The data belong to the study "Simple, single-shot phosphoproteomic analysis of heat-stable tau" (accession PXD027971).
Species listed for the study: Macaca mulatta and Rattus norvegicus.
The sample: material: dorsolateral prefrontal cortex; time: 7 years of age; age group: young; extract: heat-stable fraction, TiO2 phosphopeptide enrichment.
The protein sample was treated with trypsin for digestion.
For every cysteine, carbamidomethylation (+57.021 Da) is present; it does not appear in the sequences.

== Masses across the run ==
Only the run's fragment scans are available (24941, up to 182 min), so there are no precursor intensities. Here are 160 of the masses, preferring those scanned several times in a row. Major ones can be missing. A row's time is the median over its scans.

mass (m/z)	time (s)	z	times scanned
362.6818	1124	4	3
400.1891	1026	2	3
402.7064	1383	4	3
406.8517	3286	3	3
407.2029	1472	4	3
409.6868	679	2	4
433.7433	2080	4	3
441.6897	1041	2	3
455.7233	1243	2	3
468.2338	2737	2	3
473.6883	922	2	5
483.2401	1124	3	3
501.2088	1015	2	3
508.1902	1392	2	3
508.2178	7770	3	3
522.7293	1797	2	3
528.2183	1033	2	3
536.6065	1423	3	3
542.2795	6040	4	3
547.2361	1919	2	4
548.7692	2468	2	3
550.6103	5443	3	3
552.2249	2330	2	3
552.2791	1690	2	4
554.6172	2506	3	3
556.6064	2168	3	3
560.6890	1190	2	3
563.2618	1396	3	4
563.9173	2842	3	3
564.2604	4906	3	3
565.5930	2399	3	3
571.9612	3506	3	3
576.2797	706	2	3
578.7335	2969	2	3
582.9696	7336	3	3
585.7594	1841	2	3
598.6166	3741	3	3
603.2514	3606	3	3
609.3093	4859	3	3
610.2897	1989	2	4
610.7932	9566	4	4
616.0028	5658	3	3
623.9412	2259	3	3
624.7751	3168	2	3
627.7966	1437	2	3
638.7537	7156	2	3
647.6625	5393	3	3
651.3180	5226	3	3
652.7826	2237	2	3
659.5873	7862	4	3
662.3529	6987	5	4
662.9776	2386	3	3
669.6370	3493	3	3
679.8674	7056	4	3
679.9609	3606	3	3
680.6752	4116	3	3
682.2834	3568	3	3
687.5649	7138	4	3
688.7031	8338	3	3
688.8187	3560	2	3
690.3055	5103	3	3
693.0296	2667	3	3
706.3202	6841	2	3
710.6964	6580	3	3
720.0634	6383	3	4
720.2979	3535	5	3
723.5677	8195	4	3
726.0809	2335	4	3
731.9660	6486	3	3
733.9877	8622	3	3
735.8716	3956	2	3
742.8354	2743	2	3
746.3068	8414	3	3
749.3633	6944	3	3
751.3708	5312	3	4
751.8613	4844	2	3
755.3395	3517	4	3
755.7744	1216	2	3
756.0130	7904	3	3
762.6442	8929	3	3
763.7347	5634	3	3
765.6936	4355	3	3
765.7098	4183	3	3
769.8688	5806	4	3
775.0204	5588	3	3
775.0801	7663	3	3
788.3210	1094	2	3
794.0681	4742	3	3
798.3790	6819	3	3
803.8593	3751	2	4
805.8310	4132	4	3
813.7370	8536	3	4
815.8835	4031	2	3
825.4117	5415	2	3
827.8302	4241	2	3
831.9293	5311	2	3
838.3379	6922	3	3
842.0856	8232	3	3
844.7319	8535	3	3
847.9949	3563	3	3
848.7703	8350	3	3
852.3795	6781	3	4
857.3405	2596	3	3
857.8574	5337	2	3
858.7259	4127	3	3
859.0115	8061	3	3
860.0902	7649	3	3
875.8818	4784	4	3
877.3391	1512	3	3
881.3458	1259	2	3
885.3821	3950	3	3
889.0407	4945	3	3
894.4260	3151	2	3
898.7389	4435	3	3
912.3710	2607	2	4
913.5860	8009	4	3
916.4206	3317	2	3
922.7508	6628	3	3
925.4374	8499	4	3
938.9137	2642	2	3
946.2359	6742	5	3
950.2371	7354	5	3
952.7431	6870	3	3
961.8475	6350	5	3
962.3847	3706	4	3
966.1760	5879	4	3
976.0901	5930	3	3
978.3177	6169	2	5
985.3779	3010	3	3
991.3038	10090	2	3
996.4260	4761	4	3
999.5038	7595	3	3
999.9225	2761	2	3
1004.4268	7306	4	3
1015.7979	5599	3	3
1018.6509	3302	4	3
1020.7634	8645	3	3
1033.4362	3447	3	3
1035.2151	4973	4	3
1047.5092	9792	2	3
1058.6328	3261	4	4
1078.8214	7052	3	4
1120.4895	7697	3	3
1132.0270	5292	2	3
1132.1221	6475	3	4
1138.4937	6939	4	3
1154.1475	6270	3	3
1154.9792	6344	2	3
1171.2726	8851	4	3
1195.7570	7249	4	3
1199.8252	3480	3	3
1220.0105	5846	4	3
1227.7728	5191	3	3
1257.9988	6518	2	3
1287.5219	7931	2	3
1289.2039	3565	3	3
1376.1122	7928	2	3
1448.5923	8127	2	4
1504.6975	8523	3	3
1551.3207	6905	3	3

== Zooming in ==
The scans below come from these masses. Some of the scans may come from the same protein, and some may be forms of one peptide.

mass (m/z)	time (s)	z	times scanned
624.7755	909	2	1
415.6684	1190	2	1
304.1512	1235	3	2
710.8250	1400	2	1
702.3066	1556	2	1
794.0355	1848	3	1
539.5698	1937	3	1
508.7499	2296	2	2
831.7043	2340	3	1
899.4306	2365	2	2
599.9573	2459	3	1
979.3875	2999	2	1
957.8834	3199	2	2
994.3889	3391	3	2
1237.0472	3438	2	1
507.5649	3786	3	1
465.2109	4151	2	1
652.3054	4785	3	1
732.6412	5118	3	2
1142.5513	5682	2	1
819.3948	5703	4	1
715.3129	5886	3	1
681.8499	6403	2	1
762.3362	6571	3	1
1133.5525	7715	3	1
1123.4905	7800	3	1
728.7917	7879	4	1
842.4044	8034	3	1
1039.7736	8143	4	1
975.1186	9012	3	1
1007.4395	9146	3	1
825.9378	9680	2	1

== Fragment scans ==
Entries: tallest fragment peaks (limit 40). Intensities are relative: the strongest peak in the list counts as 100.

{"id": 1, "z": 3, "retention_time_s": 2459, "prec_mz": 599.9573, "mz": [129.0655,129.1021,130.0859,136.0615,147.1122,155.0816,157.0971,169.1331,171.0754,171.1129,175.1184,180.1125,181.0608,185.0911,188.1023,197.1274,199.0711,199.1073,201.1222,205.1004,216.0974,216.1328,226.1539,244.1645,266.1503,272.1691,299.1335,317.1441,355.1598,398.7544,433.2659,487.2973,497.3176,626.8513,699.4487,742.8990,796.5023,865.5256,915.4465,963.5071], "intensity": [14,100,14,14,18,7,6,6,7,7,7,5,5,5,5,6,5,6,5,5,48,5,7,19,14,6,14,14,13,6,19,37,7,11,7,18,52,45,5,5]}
Hits:
1) TNTMN(+0.98)GSKS(+79.97)PVISRPK, 0.90
From: Protein enabled homolog (ENAH, A0A5F8A383)
Annotation:
y1-H2O	129.1021
y7	796.5023
b2	216.0974
y8-H3PO4	865.5256
y4	487.2973
y2	244.1645
y8-H3PO4++	433.2659
y1	147.1122
y14-H3PO4++	742.8990
b3	317.1441
y1-NH3	130.0859
b3-H2O	299.1335
y12-H3PO4++	626.8513
y2-H2O	226.1539
y6	699.4487
y9-H3PO4++	497.3176
int(PV-CO)	169.1331
y7++	398.7544
int(PV)	197.1274
a2	188.1023
y8	963.5071
int(SK)	216.1328
int(IS)	201.1222
b2-NH3	199.0711

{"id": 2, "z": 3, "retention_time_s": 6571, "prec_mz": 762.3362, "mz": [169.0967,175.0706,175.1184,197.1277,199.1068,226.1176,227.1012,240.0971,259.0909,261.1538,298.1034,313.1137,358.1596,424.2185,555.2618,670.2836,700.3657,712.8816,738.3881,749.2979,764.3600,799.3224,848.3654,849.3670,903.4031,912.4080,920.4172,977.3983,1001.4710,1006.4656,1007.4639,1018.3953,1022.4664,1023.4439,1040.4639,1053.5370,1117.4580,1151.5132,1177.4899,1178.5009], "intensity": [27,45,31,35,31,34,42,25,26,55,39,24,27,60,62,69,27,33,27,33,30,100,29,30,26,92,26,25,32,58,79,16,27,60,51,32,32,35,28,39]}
Hits:
1) SSSS(+79.97)PQHLNVQQLEDMYNK, 0.80
2) SSS(+79.97)SPQHLNVQQLEDMYNK, 0.15
Localization is not certain.
From: Potassium voltage-gated channel subfamily B member 1 (KCNB1, F7HS63)
Annotation under the best match:
y6	799.3224
y7	912.4080
y5	670.2836
y4	555.2618
y8-NH3	1023.4439
y3	424.2185
y2	261.1538
y8	1040.4639
b2	175.0706
y9-NH3	1151.5132
int(PQ)	226.1176
b10	1117.4580
int(LED)	358.1596
y8-H2O	1022.4664
b9-H3PO4	920.4172
b9	1018.3953

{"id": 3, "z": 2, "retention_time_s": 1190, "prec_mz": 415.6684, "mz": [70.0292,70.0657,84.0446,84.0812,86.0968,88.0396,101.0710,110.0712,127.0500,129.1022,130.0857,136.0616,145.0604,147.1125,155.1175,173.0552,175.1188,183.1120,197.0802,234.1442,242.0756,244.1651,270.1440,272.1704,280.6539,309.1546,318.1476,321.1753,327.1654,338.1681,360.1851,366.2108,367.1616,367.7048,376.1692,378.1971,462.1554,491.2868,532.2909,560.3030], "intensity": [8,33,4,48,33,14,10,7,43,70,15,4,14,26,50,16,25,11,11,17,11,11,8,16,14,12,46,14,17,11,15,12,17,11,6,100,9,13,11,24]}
Hits:
1) GDS(+79.97)IGSSK, 0.99
From: R3H domain containing 2 (R3HDM2, A0A1D5QDH9)
Annotation:
y4	378.1971
y1-H2O	129.1022
imm(K-NH3)	84.0812
imm(L/I)	86.0968
y1	147.1125
y6-H3PO4	560.3030
y2	234.1442
b2	173.0552
y4-H2O	360.1851
y1-NH3	130.0857
a2	145.0604
y3	321.1753
imm(D)	88.0396
y6-H3PO4++	280.6539
b3-H3PO4	242.0756
y7-H3PO4++	338.1681

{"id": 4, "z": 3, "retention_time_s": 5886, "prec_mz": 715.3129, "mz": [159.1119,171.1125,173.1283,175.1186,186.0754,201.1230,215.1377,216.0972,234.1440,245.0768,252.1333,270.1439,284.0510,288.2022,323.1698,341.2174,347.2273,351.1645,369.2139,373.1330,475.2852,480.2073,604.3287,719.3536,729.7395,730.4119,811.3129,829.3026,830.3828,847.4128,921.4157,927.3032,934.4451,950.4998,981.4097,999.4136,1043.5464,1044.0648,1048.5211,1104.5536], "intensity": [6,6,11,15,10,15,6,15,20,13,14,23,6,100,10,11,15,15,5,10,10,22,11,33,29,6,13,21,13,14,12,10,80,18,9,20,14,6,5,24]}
Hits:
1) ELS(+79.97)GESDELGISQDEQLSK, 0.75
2) ELSGES(+79.97)DELGISQDEQLSK, 0.25
Localization is not certain.
From: SH3 domain-containing kinase-binding protein 1 (SH3KBP1, F7B4U6)
Annotation under the best match:
y8	934.4451
y6	719.3536
y10	1104.5536
y2	234.1440
y3	347.2273
y7	847.4128
y7-NH3	830.3828
y5	604.3287
int(QDE)	373.1330
y4	475.2852
b8	927.3032
a2	215.1377

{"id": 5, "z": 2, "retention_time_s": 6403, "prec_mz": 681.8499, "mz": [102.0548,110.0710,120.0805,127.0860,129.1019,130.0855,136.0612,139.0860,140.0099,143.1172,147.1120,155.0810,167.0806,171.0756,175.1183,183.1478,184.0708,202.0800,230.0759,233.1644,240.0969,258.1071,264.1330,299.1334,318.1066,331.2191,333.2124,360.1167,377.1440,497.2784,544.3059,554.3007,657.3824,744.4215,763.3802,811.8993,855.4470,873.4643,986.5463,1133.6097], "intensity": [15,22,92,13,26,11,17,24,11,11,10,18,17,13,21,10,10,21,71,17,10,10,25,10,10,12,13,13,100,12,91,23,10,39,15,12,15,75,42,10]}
Hits:
1) NDFIESLPNSVK, 0.99
From: Nucleosome assembly protein 1-like 5 (NAP1L5, H9FSW9)
Annotation:
b3	377.1440
imm(F)	120.0805
y5	544.3059
y8	873.4643
b2	230.0759
y9	986.5463
y7	744.4215
y1-H2O	129.1019
a2	202.0800
imm(E)	102.0548
y8-H2O	855.4470
y3	333.2124
b3-NH3	360.1167
y1-NH3	130.0855
int(PNS)	299.1334
y1	147.1120
y10	1133.6097

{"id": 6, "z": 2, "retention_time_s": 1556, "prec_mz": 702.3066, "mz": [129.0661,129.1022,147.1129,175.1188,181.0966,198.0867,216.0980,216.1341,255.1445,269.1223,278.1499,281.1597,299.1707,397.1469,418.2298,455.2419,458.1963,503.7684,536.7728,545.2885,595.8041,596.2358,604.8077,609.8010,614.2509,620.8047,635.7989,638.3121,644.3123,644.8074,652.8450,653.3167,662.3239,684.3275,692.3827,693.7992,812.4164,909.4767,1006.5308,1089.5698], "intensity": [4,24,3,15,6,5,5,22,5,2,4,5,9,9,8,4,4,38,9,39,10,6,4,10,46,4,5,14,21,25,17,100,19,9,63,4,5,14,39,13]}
Hits:
1) DRGESS(+79.97)PPHSVR, 0.80
2) DRGES(+79.97)SPPHSVR, 0.05
Localization is not certain.
From: Paternally-expressed gene 3 protein (EGK_11120, G7NNX9)
Annotation under the best match:
parent-H3PO4++	653.3167
y6	692.3827
b6-H3PO4	614.2509
y1	175.1188
y11-H3PO4++	595.8041
y11-H2O++	635.7989
b4	458.1963
parent-NH3++	693.7992

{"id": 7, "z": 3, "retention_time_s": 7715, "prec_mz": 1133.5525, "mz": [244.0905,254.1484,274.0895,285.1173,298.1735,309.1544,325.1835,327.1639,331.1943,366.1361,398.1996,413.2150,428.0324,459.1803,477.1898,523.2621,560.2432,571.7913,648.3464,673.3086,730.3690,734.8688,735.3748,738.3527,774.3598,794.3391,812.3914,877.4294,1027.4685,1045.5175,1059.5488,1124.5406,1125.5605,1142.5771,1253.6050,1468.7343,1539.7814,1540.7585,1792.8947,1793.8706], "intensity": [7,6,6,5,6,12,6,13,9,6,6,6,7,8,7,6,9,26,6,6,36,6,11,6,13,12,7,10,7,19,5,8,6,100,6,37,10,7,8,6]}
Hits:
1) SSSSQPVTPVS(+79.97)PVWSPGVAPTQPPAFPTSNPSK, 0.50
2) SSSSQPVTPVSPVWS(+79.97)PGVAPTQPPAFPTSNPSK, 0.40
Localization is not certain.
From: Synaptopodin-2 (SYNPO2, F7E206)
Annotation under the best match:
y11	1142.5771
y14	1468.7343
y7	730.3690
y11++	571.7913
y10	1045.5175
b8	774.3598
int(PTQ)	327.1639
int(PTQ-H2O)	309.1544
y8	877.4294
y15	1539.7814
y3	331.1943
int(PVS(+79.97)PV)	560.2432
y18	1792.8947
b5-H2O	459.1803
b3-H2O	244.0905
b5	477.1898
int(PGV)	254.1484
int(QPV)	325.1835
b7	673.3086
y12-NH3	1253.6050
y11-NH3	1125.5605
y14++	734.8688
int(PVT)	298.1735
y10++	523.2621
int(PPAF)	413.2150
int(APTQ)	398.1996

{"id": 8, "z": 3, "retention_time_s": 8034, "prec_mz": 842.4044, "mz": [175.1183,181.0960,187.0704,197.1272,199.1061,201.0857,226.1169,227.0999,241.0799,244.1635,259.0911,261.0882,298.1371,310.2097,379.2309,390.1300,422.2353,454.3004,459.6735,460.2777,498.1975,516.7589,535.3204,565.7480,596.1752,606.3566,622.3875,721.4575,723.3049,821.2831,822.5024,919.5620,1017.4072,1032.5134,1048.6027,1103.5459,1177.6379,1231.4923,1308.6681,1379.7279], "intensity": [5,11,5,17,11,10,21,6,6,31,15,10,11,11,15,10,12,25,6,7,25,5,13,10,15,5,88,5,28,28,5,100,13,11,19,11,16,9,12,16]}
Hits:
1) MS(+79.97)PEAPQPVIAM(+15.99)EEPTVPAPLPK, 0.99
From: Hematopoietic lineage cell-specific protein (HCLS1, F7FS66)
Annotation:
y9	919.5620
y6	622.3875
y2	244.1635
b7	821.2831
b7-H3PO4	723.3049
b5-H3PO4	498.1975
y4	454.3004
int(PQ)	226.1169
y10	1048.6027
int(PV)	197.1272
y11	1177.6379
int(EE)	259.0911
int(PAPL)	379.2309
b5	596.1752
int(PQPVI)	535.3204
b9	1017.4072
int(PQPV)	422.2353
int(PT-H2O)	181.0960
int(PEA)	298.1371
b11-H3PO4	1103.5459
int(PVI)	310.2097
b10-H3PO4	1032.5134
int(PT)	199.1061
int(EA)	201.0857
y9++	460.2777
int(PE)	227.0999
int(EE-H2O)	241.0799
int(PQPVIA)	606.3566
y7	721.4575
y8	822.5024

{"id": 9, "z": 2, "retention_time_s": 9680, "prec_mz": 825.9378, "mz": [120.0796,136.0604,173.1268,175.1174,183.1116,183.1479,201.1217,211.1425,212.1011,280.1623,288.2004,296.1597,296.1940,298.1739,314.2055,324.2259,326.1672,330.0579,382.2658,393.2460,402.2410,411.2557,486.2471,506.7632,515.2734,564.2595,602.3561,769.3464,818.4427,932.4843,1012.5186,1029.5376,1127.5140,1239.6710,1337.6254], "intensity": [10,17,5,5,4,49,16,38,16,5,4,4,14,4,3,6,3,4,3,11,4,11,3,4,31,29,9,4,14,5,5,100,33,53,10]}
Hits:
1) ISLPLPNFS(+79.97)SLNLR, 0.95
From: Vimentin (VIM, G7N1N6)
Annotation:
y9-H3PO4	1029.5376
y11-H3PO4	1239.6710
int(LP-CO)	183.1479
int(LP)	211.1425
y9	1127.5140
y9-H3PO4++	515.2734
y9++	564.2595
b2	201.1217
int(PN)	212.1011
y7-H3PO4	818.4427
b3-H2O	296.1940
b4-H2O	393.2460
b4	411.2557
imm(F)	120.0796
y5	602.3561
int(LPL)	324.2259
a2	173.1268
int(SLP-H2O)	280.1623
y1	175.1174
y8-H3PO4	932.4843
b2-H2O	183.1116
y6	769.3464
y3	402.2410
y2	288.2004
int(SLP)	298.1739
b3	314.2055

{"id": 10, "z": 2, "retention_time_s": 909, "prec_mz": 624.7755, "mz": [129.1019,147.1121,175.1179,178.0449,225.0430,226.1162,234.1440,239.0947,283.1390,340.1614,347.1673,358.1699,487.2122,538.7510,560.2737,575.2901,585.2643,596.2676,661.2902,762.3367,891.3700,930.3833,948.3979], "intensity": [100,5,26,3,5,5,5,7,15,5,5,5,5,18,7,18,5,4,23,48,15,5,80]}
Hits:
1) GDKGETGEQGDR, 0.99
From: Collagen alpha-1(I) chain preproprotein (COL1A1, F7BJV7)
Annotation:
y9	948.3979
y7	762.3367
y1	175.1179
y6	661.2902
y10++	538.7510
y8	891.3700
b3-H2O	283.1390
b5	487.2122
b4	358.1699
y3	347.1673
b4-H2O	340.1614
y9-H2O	930.3833
y11++	596.2676

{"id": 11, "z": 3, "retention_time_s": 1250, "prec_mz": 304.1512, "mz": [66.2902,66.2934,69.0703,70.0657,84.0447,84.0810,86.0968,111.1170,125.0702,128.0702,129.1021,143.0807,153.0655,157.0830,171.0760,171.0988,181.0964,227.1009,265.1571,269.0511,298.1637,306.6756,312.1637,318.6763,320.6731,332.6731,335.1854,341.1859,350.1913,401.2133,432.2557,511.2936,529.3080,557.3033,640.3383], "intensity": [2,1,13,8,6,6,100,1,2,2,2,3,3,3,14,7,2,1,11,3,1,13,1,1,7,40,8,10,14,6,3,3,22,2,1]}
Hits:
1) T(+79.97)SLPKER, 0.45
2) TS(+79.97)LPKER, 0.40
Localization is not certain.
From: Utrophin (Utrn, G3V7L1, Rattus norvegicus)
Annotation under the best match:
imm(L/I)	86.0968
y4	529.3080
b2-H3PO4	171.0760
y4++	265.1571
imm(P)	70.0657
imm(E-H2O)	84.0447
imm(K-NH3)	84.0810
y3	432.2557
y4-H2O	511.2936
b2	269.0511

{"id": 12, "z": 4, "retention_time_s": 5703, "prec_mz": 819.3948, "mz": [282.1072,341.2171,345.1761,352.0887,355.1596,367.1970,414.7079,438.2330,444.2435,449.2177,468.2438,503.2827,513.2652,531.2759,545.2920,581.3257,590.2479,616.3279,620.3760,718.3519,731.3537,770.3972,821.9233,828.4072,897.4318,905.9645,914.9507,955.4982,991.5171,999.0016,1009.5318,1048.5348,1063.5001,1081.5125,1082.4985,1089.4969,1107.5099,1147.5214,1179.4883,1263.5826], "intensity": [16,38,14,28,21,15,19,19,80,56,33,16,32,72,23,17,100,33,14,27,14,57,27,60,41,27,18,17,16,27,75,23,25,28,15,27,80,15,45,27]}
Hits: not identified

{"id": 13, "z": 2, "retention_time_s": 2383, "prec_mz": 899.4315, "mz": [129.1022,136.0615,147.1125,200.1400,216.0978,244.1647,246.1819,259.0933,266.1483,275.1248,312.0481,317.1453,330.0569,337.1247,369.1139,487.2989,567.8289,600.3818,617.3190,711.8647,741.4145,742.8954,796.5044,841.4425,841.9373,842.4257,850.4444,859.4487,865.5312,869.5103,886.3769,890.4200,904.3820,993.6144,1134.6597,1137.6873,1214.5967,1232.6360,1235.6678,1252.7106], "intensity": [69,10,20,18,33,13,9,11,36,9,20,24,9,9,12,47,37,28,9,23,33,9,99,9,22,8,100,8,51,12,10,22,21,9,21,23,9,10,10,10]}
Same neutral mass as scan 1, at another charge. A modification may sit on another residue here, which would move the fragments between the two sites. The peaks in common include that scan's b2, b3, y1, y2, y4 and y7.
Hits:
1) TNTMN(+0.98)GS(+79.97)KSPVISRPK, 0.70
2) TNTMNGSKS(+79.97)PVISRPK selected as M+1, 0.15
From: Protein enabled homolog (ENAH, A0A5F8A383)
Annotation under the best match:
parent-H3PO4++	850.4444
y7	796.5044
y1-H2O	129.1022
y8-H2O	865.5312
y4	487.2989
b2	216.0978
y5	600.3818
b3	317.1453
parent-H2O++	890.4200
b9-H3PO4	904.3820
y1	147.1125
y2	244.1647
y12-H3PO4	1252.7106
y9-H2O	993.6144
y14-H3PO4++	742.8954

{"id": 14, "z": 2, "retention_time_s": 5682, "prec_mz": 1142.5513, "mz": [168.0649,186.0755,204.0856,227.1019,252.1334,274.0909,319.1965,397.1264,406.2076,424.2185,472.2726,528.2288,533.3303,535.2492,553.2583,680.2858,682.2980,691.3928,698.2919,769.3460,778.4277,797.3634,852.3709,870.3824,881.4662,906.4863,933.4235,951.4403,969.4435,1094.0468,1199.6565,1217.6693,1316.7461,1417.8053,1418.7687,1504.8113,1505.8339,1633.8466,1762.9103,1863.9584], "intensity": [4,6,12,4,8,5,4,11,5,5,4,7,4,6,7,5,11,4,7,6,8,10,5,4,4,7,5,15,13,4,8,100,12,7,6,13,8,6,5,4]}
Hits:
1) AT(+79.97)PATEESTVPTIQSSATLATK, 0.95
From: CaM kinase-like vesicle-associated protein (CAMKV, H9FZN0)
Annotation:
y12	1217.6693
y15	1504.8113
b10-H3PO4	969.4435
y13	1316.7461
b7-H3PO4	682.2980
b3-H3PO4	252.1334
y12-H2O	1199.6565
y8	778.4277
b6-H3PO4	553.2583
int(PATEE)	528.2288
y14	1417.8053
y9	906.4863
y16	1633.8466
b8-H3PO4	769.3460
y17	1762.9103
b5-H3PO4	424.2185
y3	319.1965
y18	1863.9584
b9-H3PO4	870.3824
y5	533.3303
y7	691.3928

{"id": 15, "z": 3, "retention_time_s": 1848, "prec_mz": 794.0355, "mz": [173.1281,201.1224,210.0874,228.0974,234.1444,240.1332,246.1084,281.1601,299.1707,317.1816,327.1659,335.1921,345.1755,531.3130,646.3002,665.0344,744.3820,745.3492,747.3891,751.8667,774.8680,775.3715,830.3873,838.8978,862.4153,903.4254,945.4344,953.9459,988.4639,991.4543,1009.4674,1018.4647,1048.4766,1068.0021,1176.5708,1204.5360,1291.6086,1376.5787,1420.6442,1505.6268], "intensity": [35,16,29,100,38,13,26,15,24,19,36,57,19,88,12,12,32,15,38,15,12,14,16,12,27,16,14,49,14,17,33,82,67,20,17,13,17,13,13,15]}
Hits:
1) GSTVETEQKEDKGEDSEPVTSK, 0.99
From: Protein enabled homolog (ENAH, A0A5F8A383)
Annotation:
b3-H2O	228.0974
y5	531.3130
y18++	1018.4647
y10	1048.4766
y3	335.1921
y17++	953.9459
y7	747.3891
y2	234.1444
b4-H2O	327.1659
int(TV-CO)	173.1281
y18-H2O++	1009.4674
y8	862.4153
b3	246.1084
y19++	1068.0021
b4	345.1755
y3-H2O	317.1816
y11	1176.5708
y9	991.4543
y12	1291.6086
y16++	903.4254
int(TV)	201.1224
y15-NH3++	830.3873
y17-NH3++	945.4344
y14++ isotope	775.3715
y13	1420.6442
b11	1204.5360
y14++	774.8680
y15++	838.8978
y12++	646.3002

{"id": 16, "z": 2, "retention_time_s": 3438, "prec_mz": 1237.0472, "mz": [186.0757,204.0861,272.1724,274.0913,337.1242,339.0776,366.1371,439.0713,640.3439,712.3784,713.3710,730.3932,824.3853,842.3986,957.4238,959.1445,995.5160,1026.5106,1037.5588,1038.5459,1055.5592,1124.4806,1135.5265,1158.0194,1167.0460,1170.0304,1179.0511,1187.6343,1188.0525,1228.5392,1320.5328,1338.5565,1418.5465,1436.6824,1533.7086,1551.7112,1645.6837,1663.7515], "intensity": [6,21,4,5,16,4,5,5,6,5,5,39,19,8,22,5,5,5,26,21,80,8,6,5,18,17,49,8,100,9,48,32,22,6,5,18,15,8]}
Hits:
1) SLAPDRS(+79.97)DDEHDPLDNTSRPR, 0.65
2) S(+79.97)LAPDRSDDEHDPLDNTSRPR, 0.20
Localization is not certain.
From: Unconventional myosin-XVIIIa (EGK_08348, G7NGR7)
Annotation under the best match:
parent-H3PO4++	1188.0525
y9	1055.5592
b12-H3PO4	1320.5328
y6	730.3932
y9-H2O	1037.5588
b12	1418.5465
y9-NH3	1038.5459
b8-H3PO4	824.3853
y13	1551.7112
b15-H3PO4	1645.6837
parent-NH3++	1228.5392
y12	1436.6824
b6	640.3439
y6-H2O	712.3784
y13-H2O	1533.7086
y6-NH3	713.3710
y2	272.1724

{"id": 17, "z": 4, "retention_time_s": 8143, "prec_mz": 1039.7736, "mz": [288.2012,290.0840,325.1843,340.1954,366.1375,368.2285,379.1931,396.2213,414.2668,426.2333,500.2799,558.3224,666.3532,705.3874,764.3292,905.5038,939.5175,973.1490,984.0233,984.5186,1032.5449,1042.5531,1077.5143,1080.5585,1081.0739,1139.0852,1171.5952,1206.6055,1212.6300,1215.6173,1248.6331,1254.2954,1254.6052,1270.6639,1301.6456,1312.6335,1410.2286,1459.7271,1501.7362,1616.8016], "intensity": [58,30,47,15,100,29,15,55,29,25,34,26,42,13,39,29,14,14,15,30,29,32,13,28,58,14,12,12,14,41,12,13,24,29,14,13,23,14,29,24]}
Hits: none found

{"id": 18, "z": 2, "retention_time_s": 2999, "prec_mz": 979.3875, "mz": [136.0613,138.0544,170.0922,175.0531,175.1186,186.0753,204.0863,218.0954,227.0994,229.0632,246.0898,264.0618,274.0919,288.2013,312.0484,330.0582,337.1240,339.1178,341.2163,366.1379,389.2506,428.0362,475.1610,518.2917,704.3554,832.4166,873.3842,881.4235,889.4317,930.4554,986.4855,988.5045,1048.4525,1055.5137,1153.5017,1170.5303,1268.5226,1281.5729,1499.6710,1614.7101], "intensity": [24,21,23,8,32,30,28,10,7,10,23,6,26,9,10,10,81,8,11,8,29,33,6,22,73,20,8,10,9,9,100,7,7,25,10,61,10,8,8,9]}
Hits:
1) NMDGGSQDS(+79.97)PGQGEETLR, 0.99
From: Serine/threonine-protein kinase LMTK2 (LMTK2, H9Z6F5)
Annotation:
y9	986.4855
y6	704.3554
y11-H3PO4	1170.5303
y1	175.1186
y3	389.2506
y10-H3PO4	1055.5137
b2	246.0898
y4	518.2917
y7	832.4166
a2	218.0954
y11	1268.5226
b2-NH3	229.0632
y10	1153.5017
y16-H3PO4	1614.7101
y2	288.2013
y8	889.4317
y17-H3PO4++	873.3842
y15-H3PO4	1499.6710
b5	475.1610

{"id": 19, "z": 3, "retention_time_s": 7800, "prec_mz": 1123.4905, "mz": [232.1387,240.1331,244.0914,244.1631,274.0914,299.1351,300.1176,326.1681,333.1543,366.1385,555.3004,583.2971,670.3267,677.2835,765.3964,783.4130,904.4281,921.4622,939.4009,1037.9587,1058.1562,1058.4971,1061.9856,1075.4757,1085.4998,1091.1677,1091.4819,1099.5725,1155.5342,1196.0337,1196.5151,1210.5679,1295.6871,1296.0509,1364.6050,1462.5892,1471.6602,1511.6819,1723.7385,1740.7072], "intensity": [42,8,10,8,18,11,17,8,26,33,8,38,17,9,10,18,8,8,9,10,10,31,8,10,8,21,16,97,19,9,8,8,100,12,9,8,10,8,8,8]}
Hits:
1) AFNLHSLS(+79.97)S(+79.97)ESEDETEHPVPVILSNEDGR, 0.25
2) AFNLHSLSSES(+79.97)EDET(+79.97)EHPVPVILSNEDGR, 0.20
3) AFNLHSLSS(+79.97)ESEDET(+79.97)EHPVPVILSNEDGR, 0.10
4) AFNLHSLS(+79.97)SESEDET(+79.97)EHPVPVILSNEDGR, 0.10
Localization is not certain.
From: Serine/threonine-protein kinase LMTK2 (LMTK2, H9Z6F5), if the peptide is right
Annotation under the best match:
y12	1295.6871
y10	1099.5725
y2	232.1387
b5	583.2971
b3	333.1543
b7	783.4130
b6	670.3267
b7-H2O	765.3964
int(NE)	244.0914
y6	677.2835
y19++	1061.9856
a5	555.3004

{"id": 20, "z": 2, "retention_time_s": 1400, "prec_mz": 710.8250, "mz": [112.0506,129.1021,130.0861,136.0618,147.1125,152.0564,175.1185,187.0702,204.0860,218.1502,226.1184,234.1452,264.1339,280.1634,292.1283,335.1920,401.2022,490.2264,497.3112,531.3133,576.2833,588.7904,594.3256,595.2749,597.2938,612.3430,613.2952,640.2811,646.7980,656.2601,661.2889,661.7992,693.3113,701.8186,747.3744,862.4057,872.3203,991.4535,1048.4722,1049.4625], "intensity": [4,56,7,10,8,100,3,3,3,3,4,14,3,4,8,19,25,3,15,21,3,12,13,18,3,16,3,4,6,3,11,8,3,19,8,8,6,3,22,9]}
Compared with scan 15, this peptide measures about 959.45 Da lighter. Shared peaks include scan 15's y2, y3, y5, y8, y9 and y10.
Hits:
1) EDKGEDSEPVTSK, 0.99
From: Protein enabled homolog (ENAH, A0A5F8A383)
Annotation:
y1-H2O	129.1021
y10	1048.4722
y5	531.3133
parent-H2O++	701.8186
y3	335.1920
y2	234.1452
y11++	588.7904
y8	862.4057
y1	147.1125
y1-NH3	130.0861
b8-H2O	872.3203
y9	991.4535
b6-H2O	656.2601

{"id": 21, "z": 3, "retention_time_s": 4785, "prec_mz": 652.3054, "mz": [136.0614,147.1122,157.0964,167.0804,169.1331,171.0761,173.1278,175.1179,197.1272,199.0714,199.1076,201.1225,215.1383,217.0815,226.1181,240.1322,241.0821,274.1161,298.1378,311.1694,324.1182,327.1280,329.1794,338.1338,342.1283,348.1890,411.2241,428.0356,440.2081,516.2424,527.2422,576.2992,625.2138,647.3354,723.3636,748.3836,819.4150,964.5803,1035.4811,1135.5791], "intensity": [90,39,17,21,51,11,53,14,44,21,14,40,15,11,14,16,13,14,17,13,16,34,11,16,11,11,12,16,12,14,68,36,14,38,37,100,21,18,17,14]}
Hits:
1) SLS(+79.97)EQPVVDTATATEQAK, 0.75
2) S(+79.97)LSEQPVVDTATATEQAK, 0.20
Localization is not certain.
From: Negative elongation factor E (RDBP, G7MRL5)
Annotation under the best match:
y7	748.3836
b5-H3PO4	527.2422
a2	173.1278
int(PV-CO)	169.1331
int(PV)	197.1272
b2	201.1225
y1	147.1122
y6	647.3354
b7-H3PO4	723.3636
y5	576.2992
y8	819.4150
int(DT-H2O)	199.0714
y10	1035.4811
int(QP)	226.1181
b5	625.2138
int(PVVD)	411.2241
y3-NH3	329.1794
int(DT)	217.0815

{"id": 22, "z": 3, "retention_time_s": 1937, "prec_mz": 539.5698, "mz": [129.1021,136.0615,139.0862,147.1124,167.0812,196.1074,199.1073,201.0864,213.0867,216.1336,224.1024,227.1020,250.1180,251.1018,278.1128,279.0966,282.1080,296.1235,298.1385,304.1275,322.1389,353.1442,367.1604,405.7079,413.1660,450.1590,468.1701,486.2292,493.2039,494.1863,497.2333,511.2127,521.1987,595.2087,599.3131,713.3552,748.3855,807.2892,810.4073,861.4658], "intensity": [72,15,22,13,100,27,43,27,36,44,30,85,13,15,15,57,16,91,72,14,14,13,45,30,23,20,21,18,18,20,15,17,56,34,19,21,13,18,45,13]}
Hits:
1) SKS(+79.97)PDPDPNLSHDK, 0.95
From: Synaptopodin-2 (SYNPO2, F7E206)
Annotation:
y1-H2O	129.1021
y7	810.4073
b2	216.1336
b2-NH3	199.1073
b5	595.2087
y7++	405.7079
y6	713.3552
y5	599.3131
b7	807.2892
y4	486.2292
b5-H3PO4	497.2333
y1	147.1124

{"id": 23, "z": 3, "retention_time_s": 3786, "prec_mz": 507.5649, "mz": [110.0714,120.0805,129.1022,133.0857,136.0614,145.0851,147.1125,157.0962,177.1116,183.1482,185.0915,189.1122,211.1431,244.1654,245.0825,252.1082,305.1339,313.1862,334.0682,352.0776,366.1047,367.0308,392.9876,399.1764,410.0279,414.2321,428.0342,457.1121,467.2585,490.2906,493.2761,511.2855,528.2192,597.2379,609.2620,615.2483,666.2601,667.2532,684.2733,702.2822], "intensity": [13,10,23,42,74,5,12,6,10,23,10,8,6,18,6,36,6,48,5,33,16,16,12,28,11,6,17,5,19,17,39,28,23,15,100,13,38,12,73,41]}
Hits:
1) NHFESSPLPTS(+79.97)PK, 0.98
From: Potassium voltage-gated channel subfamily B member 1 (KCNB1, F7HS63)
Annotation:
y5	609.2620
b6-H2O	684.2733
y3-H3PO4	313.1862
b6	702.2822
b2	252.1082
b3	399.1764
y5-H3PO4	511.2855
y1-H2O	129.1022
b4	528.2192
int(PL-CO)	183.1482
y2	244.1654
int(PTS(+79.97))	366.1047
b5-H2O	597.2379
imm(H)	110.0714
b5	615.2483
y1	147.1125
imm(F)	120.0805
int(SP)	185.0915
int(PL)	211.1431
y5++	305.1339
y4-H3PO4	414.2321
y3-H3PO4++	157.0962

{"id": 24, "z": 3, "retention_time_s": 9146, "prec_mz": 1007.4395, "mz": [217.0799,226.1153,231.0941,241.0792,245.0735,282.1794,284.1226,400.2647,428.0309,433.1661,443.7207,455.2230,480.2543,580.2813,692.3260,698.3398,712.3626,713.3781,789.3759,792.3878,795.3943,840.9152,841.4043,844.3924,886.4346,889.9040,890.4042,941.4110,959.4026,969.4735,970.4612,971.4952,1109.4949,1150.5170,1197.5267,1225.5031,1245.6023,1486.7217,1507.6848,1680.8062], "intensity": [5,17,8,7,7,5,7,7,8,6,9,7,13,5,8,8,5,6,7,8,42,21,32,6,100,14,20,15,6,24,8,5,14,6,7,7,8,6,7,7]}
Hits:
1) NM(+15.99)TS(+79.97)PIADFPAPPPYSAVT(+79.97)PPPDAFSR selected as M+1, 0.70
2) NM(+15.99)T(+79.97)SPIADFPAPPPYSAVT(+79.97)PPPDAFSR selected as M+1, 0.10
3) NM(+15.99)TS(+79.97)PIADFPAPPPYS(+79.97)AVTPPPDAFSR selected as M+1, 0.10
Localization is not certain.
From: Synaptopodin-2 (SYNPO2, F7E206)
Annotation under the best match:
y8	886.4346
y9-H3PO4	969.4735
y16-H3PO4++	840.9152
y16++ isotope	890.4042
y16++	889.9040
y4	480.2543
y8++	443.7207
y15-H3PO4++	792.3878
y23++	1245.6023
y6	692.3260
y7	789.3759
y16-H3PO4	1680.8062
int(PDA)	284.1226
int(PPPY)	455.2230
y14-H3PO4	1486.7217
int(PIA)	282.1794

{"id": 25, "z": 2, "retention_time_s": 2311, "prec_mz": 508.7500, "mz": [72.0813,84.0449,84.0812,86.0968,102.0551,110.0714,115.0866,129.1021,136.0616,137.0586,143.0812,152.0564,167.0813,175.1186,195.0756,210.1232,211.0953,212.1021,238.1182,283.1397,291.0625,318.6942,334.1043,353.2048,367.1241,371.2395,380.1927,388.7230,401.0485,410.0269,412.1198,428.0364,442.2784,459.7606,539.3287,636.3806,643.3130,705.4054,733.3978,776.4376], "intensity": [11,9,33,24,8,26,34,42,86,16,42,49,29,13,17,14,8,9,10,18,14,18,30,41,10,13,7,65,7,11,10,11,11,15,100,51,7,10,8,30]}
Hits:
1) AAAS(+79.97)PPAPVR, 0.99
From: Proline and serine rich coiled-coil 1 (PSRC1, F6SGE1)
Annotation:
y5	539.3287
y8-H3PO4++	388.7230
y6	636.3806
b2	143.0812
y7-H3PO4++	353.2048
a2	115.0866
y8-H3PO4	776.4376
y6++	318.6942
b4-H3PO4	283.1397
parent-H3PO4++	459.7606
y3	371.2395
y1	175.1186
y4	442.2784
imm(V)	72.0813
y7-H3PO4	705.4054
b5-H3PO4	380.1927

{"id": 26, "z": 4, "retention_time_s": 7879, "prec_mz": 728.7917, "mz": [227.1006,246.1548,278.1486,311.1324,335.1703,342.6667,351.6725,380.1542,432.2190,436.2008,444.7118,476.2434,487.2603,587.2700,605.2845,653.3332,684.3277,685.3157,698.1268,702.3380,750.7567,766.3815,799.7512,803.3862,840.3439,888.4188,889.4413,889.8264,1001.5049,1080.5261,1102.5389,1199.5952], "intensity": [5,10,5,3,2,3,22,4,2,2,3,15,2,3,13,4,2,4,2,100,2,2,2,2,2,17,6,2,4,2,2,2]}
Hits:
1) NLDAKRNQPS(+79.97)EGTCMCTS(+79.97)EPTEAR, 0.15
2) NLDAKRNQPSEGT(+79.97)CMCTS(+79.97)EPTEAR, 0.10
3) NLDAKRNQPS(+79.97)EGT(+79.97)CMCTSEPTEAR, 0.05
4) NLDAKRNQPS(+79.97)EGT(+79.97)CMCTSPETEAR, 0.05
From: C-C motif chemokine ligand 24 (Ccl24, A0ABK0LJ54, Rattus norvegicus), if the peptide is right
Annotation under the best match:
y6	702.3380
y6++	351.6725
y4	476.2434
y2	246.1548
y5-H2O++	278.1486
int(EP)	227.1006
y6-NH3	685.3157
y6-H2O++	342.6667
y6-H2O	684.3277

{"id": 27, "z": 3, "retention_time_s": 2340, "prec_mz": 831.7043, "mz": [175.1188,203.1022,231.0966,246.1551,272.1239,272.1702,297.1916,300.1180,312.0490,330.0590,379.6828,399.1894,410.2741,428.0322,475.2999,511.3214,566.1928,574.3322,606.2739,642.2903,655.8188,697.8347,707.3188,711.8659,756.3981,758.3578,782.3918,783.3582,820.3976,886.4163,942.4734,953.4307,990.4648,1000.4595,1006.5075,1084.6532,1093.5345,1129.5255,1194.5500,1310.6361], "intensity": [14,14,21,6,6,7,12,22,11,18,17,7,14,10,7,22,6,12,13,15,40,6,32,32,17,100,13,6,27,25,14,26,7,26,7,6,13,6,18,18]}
Hits: none found

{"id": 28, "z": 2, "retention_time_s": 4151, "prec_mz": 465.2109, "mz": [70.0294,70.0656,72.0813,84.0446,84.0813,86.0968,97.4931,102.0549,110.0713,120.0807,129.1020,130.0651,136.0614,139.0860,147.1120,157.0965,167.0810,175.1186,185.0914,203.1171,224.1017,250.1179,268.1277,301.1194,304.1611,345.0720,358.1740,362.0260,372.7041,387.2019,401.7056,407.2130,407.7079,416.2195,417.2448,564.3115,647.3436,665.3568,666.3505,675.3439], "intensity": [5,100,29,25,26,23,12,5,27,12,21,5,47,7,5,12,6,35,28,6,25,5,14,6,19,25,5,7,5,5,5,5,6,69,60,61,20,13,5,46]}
Hits:
1) S(+79.97)PTFLER, 0.90
2) SPT(+79.97)FLER, 0.10
Localization is not certain.
From: Anion exchange protein (SLC4A4, F7FRL9)
Annotation under the best match:
imm(P)	70.0656
parent-H3PO4++	416.2195
y4	564.3115
y3	417.2448
y1	175.1186
imm(E-H2O)	84.0446
imm(L/I)	86.0968
y5-H2O	647.3436
y2	304.1611
b3-H3PO4	268.1277
y5	665.3568
imm(F)	120.0807
b2-H3PO4	167.0810
imm(E)	102.0549
y6-H2O++	372.7041

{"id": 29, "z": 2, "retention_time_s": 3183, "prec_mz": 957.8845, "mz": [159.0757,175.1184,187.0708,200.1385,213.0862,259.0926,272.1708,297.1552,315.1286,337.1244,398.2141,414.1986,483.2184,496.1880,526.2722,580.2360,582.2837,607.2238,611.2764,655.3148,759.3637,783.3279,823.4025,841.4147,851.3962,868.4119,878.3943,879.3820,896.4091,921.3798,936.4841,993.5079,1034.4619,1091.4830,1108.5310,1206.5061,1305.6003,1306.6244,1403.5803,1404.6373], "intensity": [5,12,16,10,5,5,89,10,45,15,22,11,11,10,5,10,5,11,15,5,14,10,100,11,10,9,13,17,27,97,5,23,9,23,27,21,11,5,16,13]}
Hits: no peptide assigned

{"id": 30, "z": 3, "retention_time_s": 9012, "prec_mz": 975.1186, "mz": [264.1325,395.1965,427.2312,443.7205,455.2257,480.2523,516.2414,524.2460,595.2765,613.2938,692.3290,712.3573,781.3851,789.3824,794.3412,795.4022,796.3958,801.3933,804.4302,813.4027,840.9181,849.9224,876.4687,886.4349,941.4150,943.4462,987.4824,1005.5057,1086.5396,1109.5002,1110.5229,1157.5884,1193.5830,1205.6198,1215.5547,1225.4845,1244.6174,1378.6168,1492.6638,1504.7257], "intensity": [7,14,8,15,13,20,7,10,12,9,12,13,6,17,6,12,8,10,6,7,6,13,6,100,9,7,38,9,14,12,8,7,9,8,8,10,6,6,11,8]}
Hits:
1) NMTS(+79.97)PIADFPAPPPYSAVTPPPDAFSR, 0.85
2) NMT(+79.97)SPIADFPAPPPYSAVTPPPDAFSR, 0.10
Localization is not certain.
From: Synaptopodin-2 (SYNPO2, F7E206)
Annotation under the best match:
y8	886.4349
y9	987.4824
y4	480.2523
y7	789.3824
y8++	443.7205
y10	1086.5396
y7++	395.1965
int(PPPY)	455.2257
y16++	849.9224
y6	692.3290
y5	595.2765
y15++	801.3933
b11	1225.4845
int(PPPYSA)	613.2938
y14	1504.7257
int(PPYSA)	516.2414
y11	1157.5884
y12	1244.6174
y16-H2O++	840.9181

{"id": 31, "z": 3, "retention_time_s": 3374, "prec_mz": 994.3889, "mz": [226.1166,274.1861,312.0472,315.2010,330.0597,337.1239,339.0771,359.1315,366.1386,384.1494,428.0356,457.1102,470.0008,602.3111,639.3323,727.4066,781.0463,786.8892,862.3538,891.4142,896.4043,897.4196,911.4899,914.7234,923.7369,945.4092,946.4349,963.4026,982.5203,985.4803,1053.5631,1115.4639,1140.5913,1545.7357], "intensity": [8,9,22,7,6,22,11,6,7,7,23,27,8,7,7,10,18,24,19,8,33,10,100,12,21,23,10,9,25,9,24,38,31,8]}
Hits:
1) SRDESASETS(+79.97)T(+79.97)PS(+79.97)EHSAAPSPQVEVR, 0.70
2) SRDESASET(+79.97)ST(+79.97)PS(+79.97)EHSAAPSPQVEVR, 0.05
Localization is not certain.
From: Unconventional myosin-XVIIIa (EGK_08348, G7NGR7), if the peptide is right
Annotation under the best match:
y8	911.4899
y11	1140.5913
y9	982.5203
y15-H3PO4++	786.8892
y10	1053.5631
b8	862.3538
y6	727.4066
b9	963.4026
y2	274.1861
int(PQ)	226.1166
y12++	639.3323

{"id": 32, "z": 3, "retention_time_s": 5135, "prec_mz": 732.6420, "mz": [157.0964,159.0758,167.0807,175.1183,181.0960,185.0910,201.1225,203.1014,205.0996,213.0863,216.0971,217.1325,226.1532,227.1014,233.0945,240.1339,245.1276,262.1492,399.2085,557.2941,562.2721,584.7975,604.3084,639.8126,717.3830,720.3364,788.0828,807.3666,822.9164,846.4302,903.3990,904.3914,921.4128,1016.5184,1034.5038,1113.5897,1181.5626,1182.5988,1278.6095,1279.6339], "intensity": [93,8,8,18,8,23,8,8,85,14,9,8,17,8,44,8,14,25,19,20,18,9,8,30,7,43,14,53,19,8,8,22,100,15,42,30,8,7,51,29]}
Hits:
1) TMTTNS(+79.97)SDPFLNSGTYHSR, 0.35
2) TMTT(+79.97)NSSDPFLNSGTYHSR, 0.25
3) TMT(+79.97)TNSSDPFLNSGTYHSR, 0.20
4) TMTTNSS(+79.97)DPFLNSGTYHSR, 0.15
Localization is not certain.
From: Transcriptional coactivator YAP1 (YAP1, F7FER5)
Annotation under the best match:
y8	921.4128
a2	205.0996
y7	807.3666
y11	1278.6095
b2	233.0945
y6	720.3364
y9	1034.5038
y11++	639.8126
y2	262.1492
int(DP-CO)	185.0910
y8-NH3	904.3914
y3	399.2085
y4	562.2721
y1	175.1183
y2-NH3	245.1276
int(DP)	213.0863
int(TN)	216.0971
int(GT)	159.0758
y8-H2O	903.3990
y10	1181.5626
int(TT)	203.1014

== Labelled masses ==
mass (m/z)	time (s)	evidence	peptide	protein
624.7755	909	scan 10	GDKGETGEQGDR	COL1A1
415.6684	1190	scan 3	GDS(+79.97)IGSSK	R3HDM2
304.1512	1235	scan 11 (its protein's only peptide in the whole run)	T(+79.97)SLPKER (site uncertain)	Utrn (rests on one peptide)
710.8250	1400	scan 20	EDKGEDSEPVTSK	ENAH
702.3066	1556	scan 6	DRGESS(+79.97)PPHSVR (site uncertain)	Paternally-expressed gene 3 protein (G7NNX9)
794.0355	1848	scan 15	GSTVETEQKEDKGEDSEPVTSK	ENAH
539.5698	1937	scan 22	SKS(+79.97)PDPDPNLSHDK	SYNPO2
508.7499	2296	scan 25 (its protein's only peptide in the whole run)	AAAS(+79.97)PPAPVR	PSRC1 (rests on one peptide)
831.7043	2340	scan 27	no label	-
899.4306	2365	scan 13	TNTMN(+0.98)GS(+79.97)KSPVISRPK (modification uncertain)	ENAH
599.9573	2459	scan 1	TNTMN(+0.98)GSKS(+79.97)PVISRPK	ENAH
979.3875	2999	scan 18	NMDGGSQDS(+79.97)PGQGEETLR	LMTK2
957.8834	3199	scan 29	no label	-
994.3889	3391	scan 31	SRDESASETS(+79.97)T(+79.97)PS(+79.97)EHSAAPSPQVEVR (uncertain)	Unconventional myosin-XVIIIa (G7NGR7), if the peptide is right
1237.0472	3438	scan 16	SLAPDRS(+79.97)DDEHDPLDNTSRPR (site uncertain)	Unconventional myosin-XVIIIa (G7NGR7)
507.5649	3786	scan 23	NHFESSPLPTS(+79.97)PK	KCNB1
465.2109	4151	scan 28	S(+79.97)PTFLER (site uncertain)	SLC4A4
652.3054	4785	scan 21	SLS(+79.97)EQPVVDTATATEQAK (site uncertain)	RDBP
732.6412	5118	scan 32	TMTTNS(+79.97)SDPFLNSGTYHSR (site uncertain)	YAP1
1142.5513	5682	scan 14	AT(+79.97)PATEESTVPTIQSSATLATK	CAMKV
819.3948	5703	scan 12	no label	-
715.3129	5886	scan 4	ELS(+79.97)GESDELGISQDEQLSK (site uncertain)	SH3KBP1
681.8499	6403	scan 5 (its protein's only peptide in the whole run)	NDFIESLPNSVK	NAP1L5 (rests on one peptide)
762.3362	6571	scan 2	SSSS(+79.97)PQHLNVQQLEDMYNK (site uncertain)	KCNB1
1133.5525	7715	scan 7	SSSSQPVTPVS(+79.97)PVWSPGVAPTQPPAFPTSNPSK (site uncertain)	SYNPO2
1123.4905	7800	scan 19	AFNLHSLS(+79.97)S(+79.97)ESEDETEHPVPVILSNEDGR (only a guess)	LMTK2, if the peptide is right
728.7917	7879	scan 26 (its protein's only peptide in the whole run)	NLDAKRNQPS(+79.97)EGTCMCTS(+79.97)EPTEAR (only a guess)	Ccl24, if the peptide is right (rests on one peptide)
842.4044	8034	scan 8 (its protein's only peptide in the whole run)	MS(+79.97)PEAPQPVIAM(+15.99)EEPTVPAPLPK	HCLS1 (rests on one peptide)
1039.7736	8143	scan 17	no label	-
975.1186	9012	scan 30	NMTS(+79.97)PIADFPAPPPYSAVTPPPDAFSR (site uncertain)	SYNPO2
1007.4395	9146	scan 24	NM(+15.99)TS(+79.97)PIADFPAPPPYSAVT(+79.97)PPPDAFSR selected as M+1 (site uncertain)	SYNPO2
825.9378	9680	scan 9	ISLPLPNFS(+79.97)SLNLR	VIM

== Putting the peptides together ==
- Scans 1, 13, 15 and 20: 3 peptides of Protein enabled homolog (ENAH, A0A5F8A383). These scans cover residues 697-718 and 735-750 of its 805 residues.
- Scans 2 and 23: 2 peptides of Potassium voltage-gated channel subfamily B member 1 (KCNB1, F7HS63). These scans cover residues 517-535 and 795-807 of its 858 residues.
- Scans 7, 22, 24 and 30: 3 peptides of Synaptopodin-2 (SYNPO2, F7E206). These scans cover residues 224-237, 608-634 and 767-799 of its 1261 residues.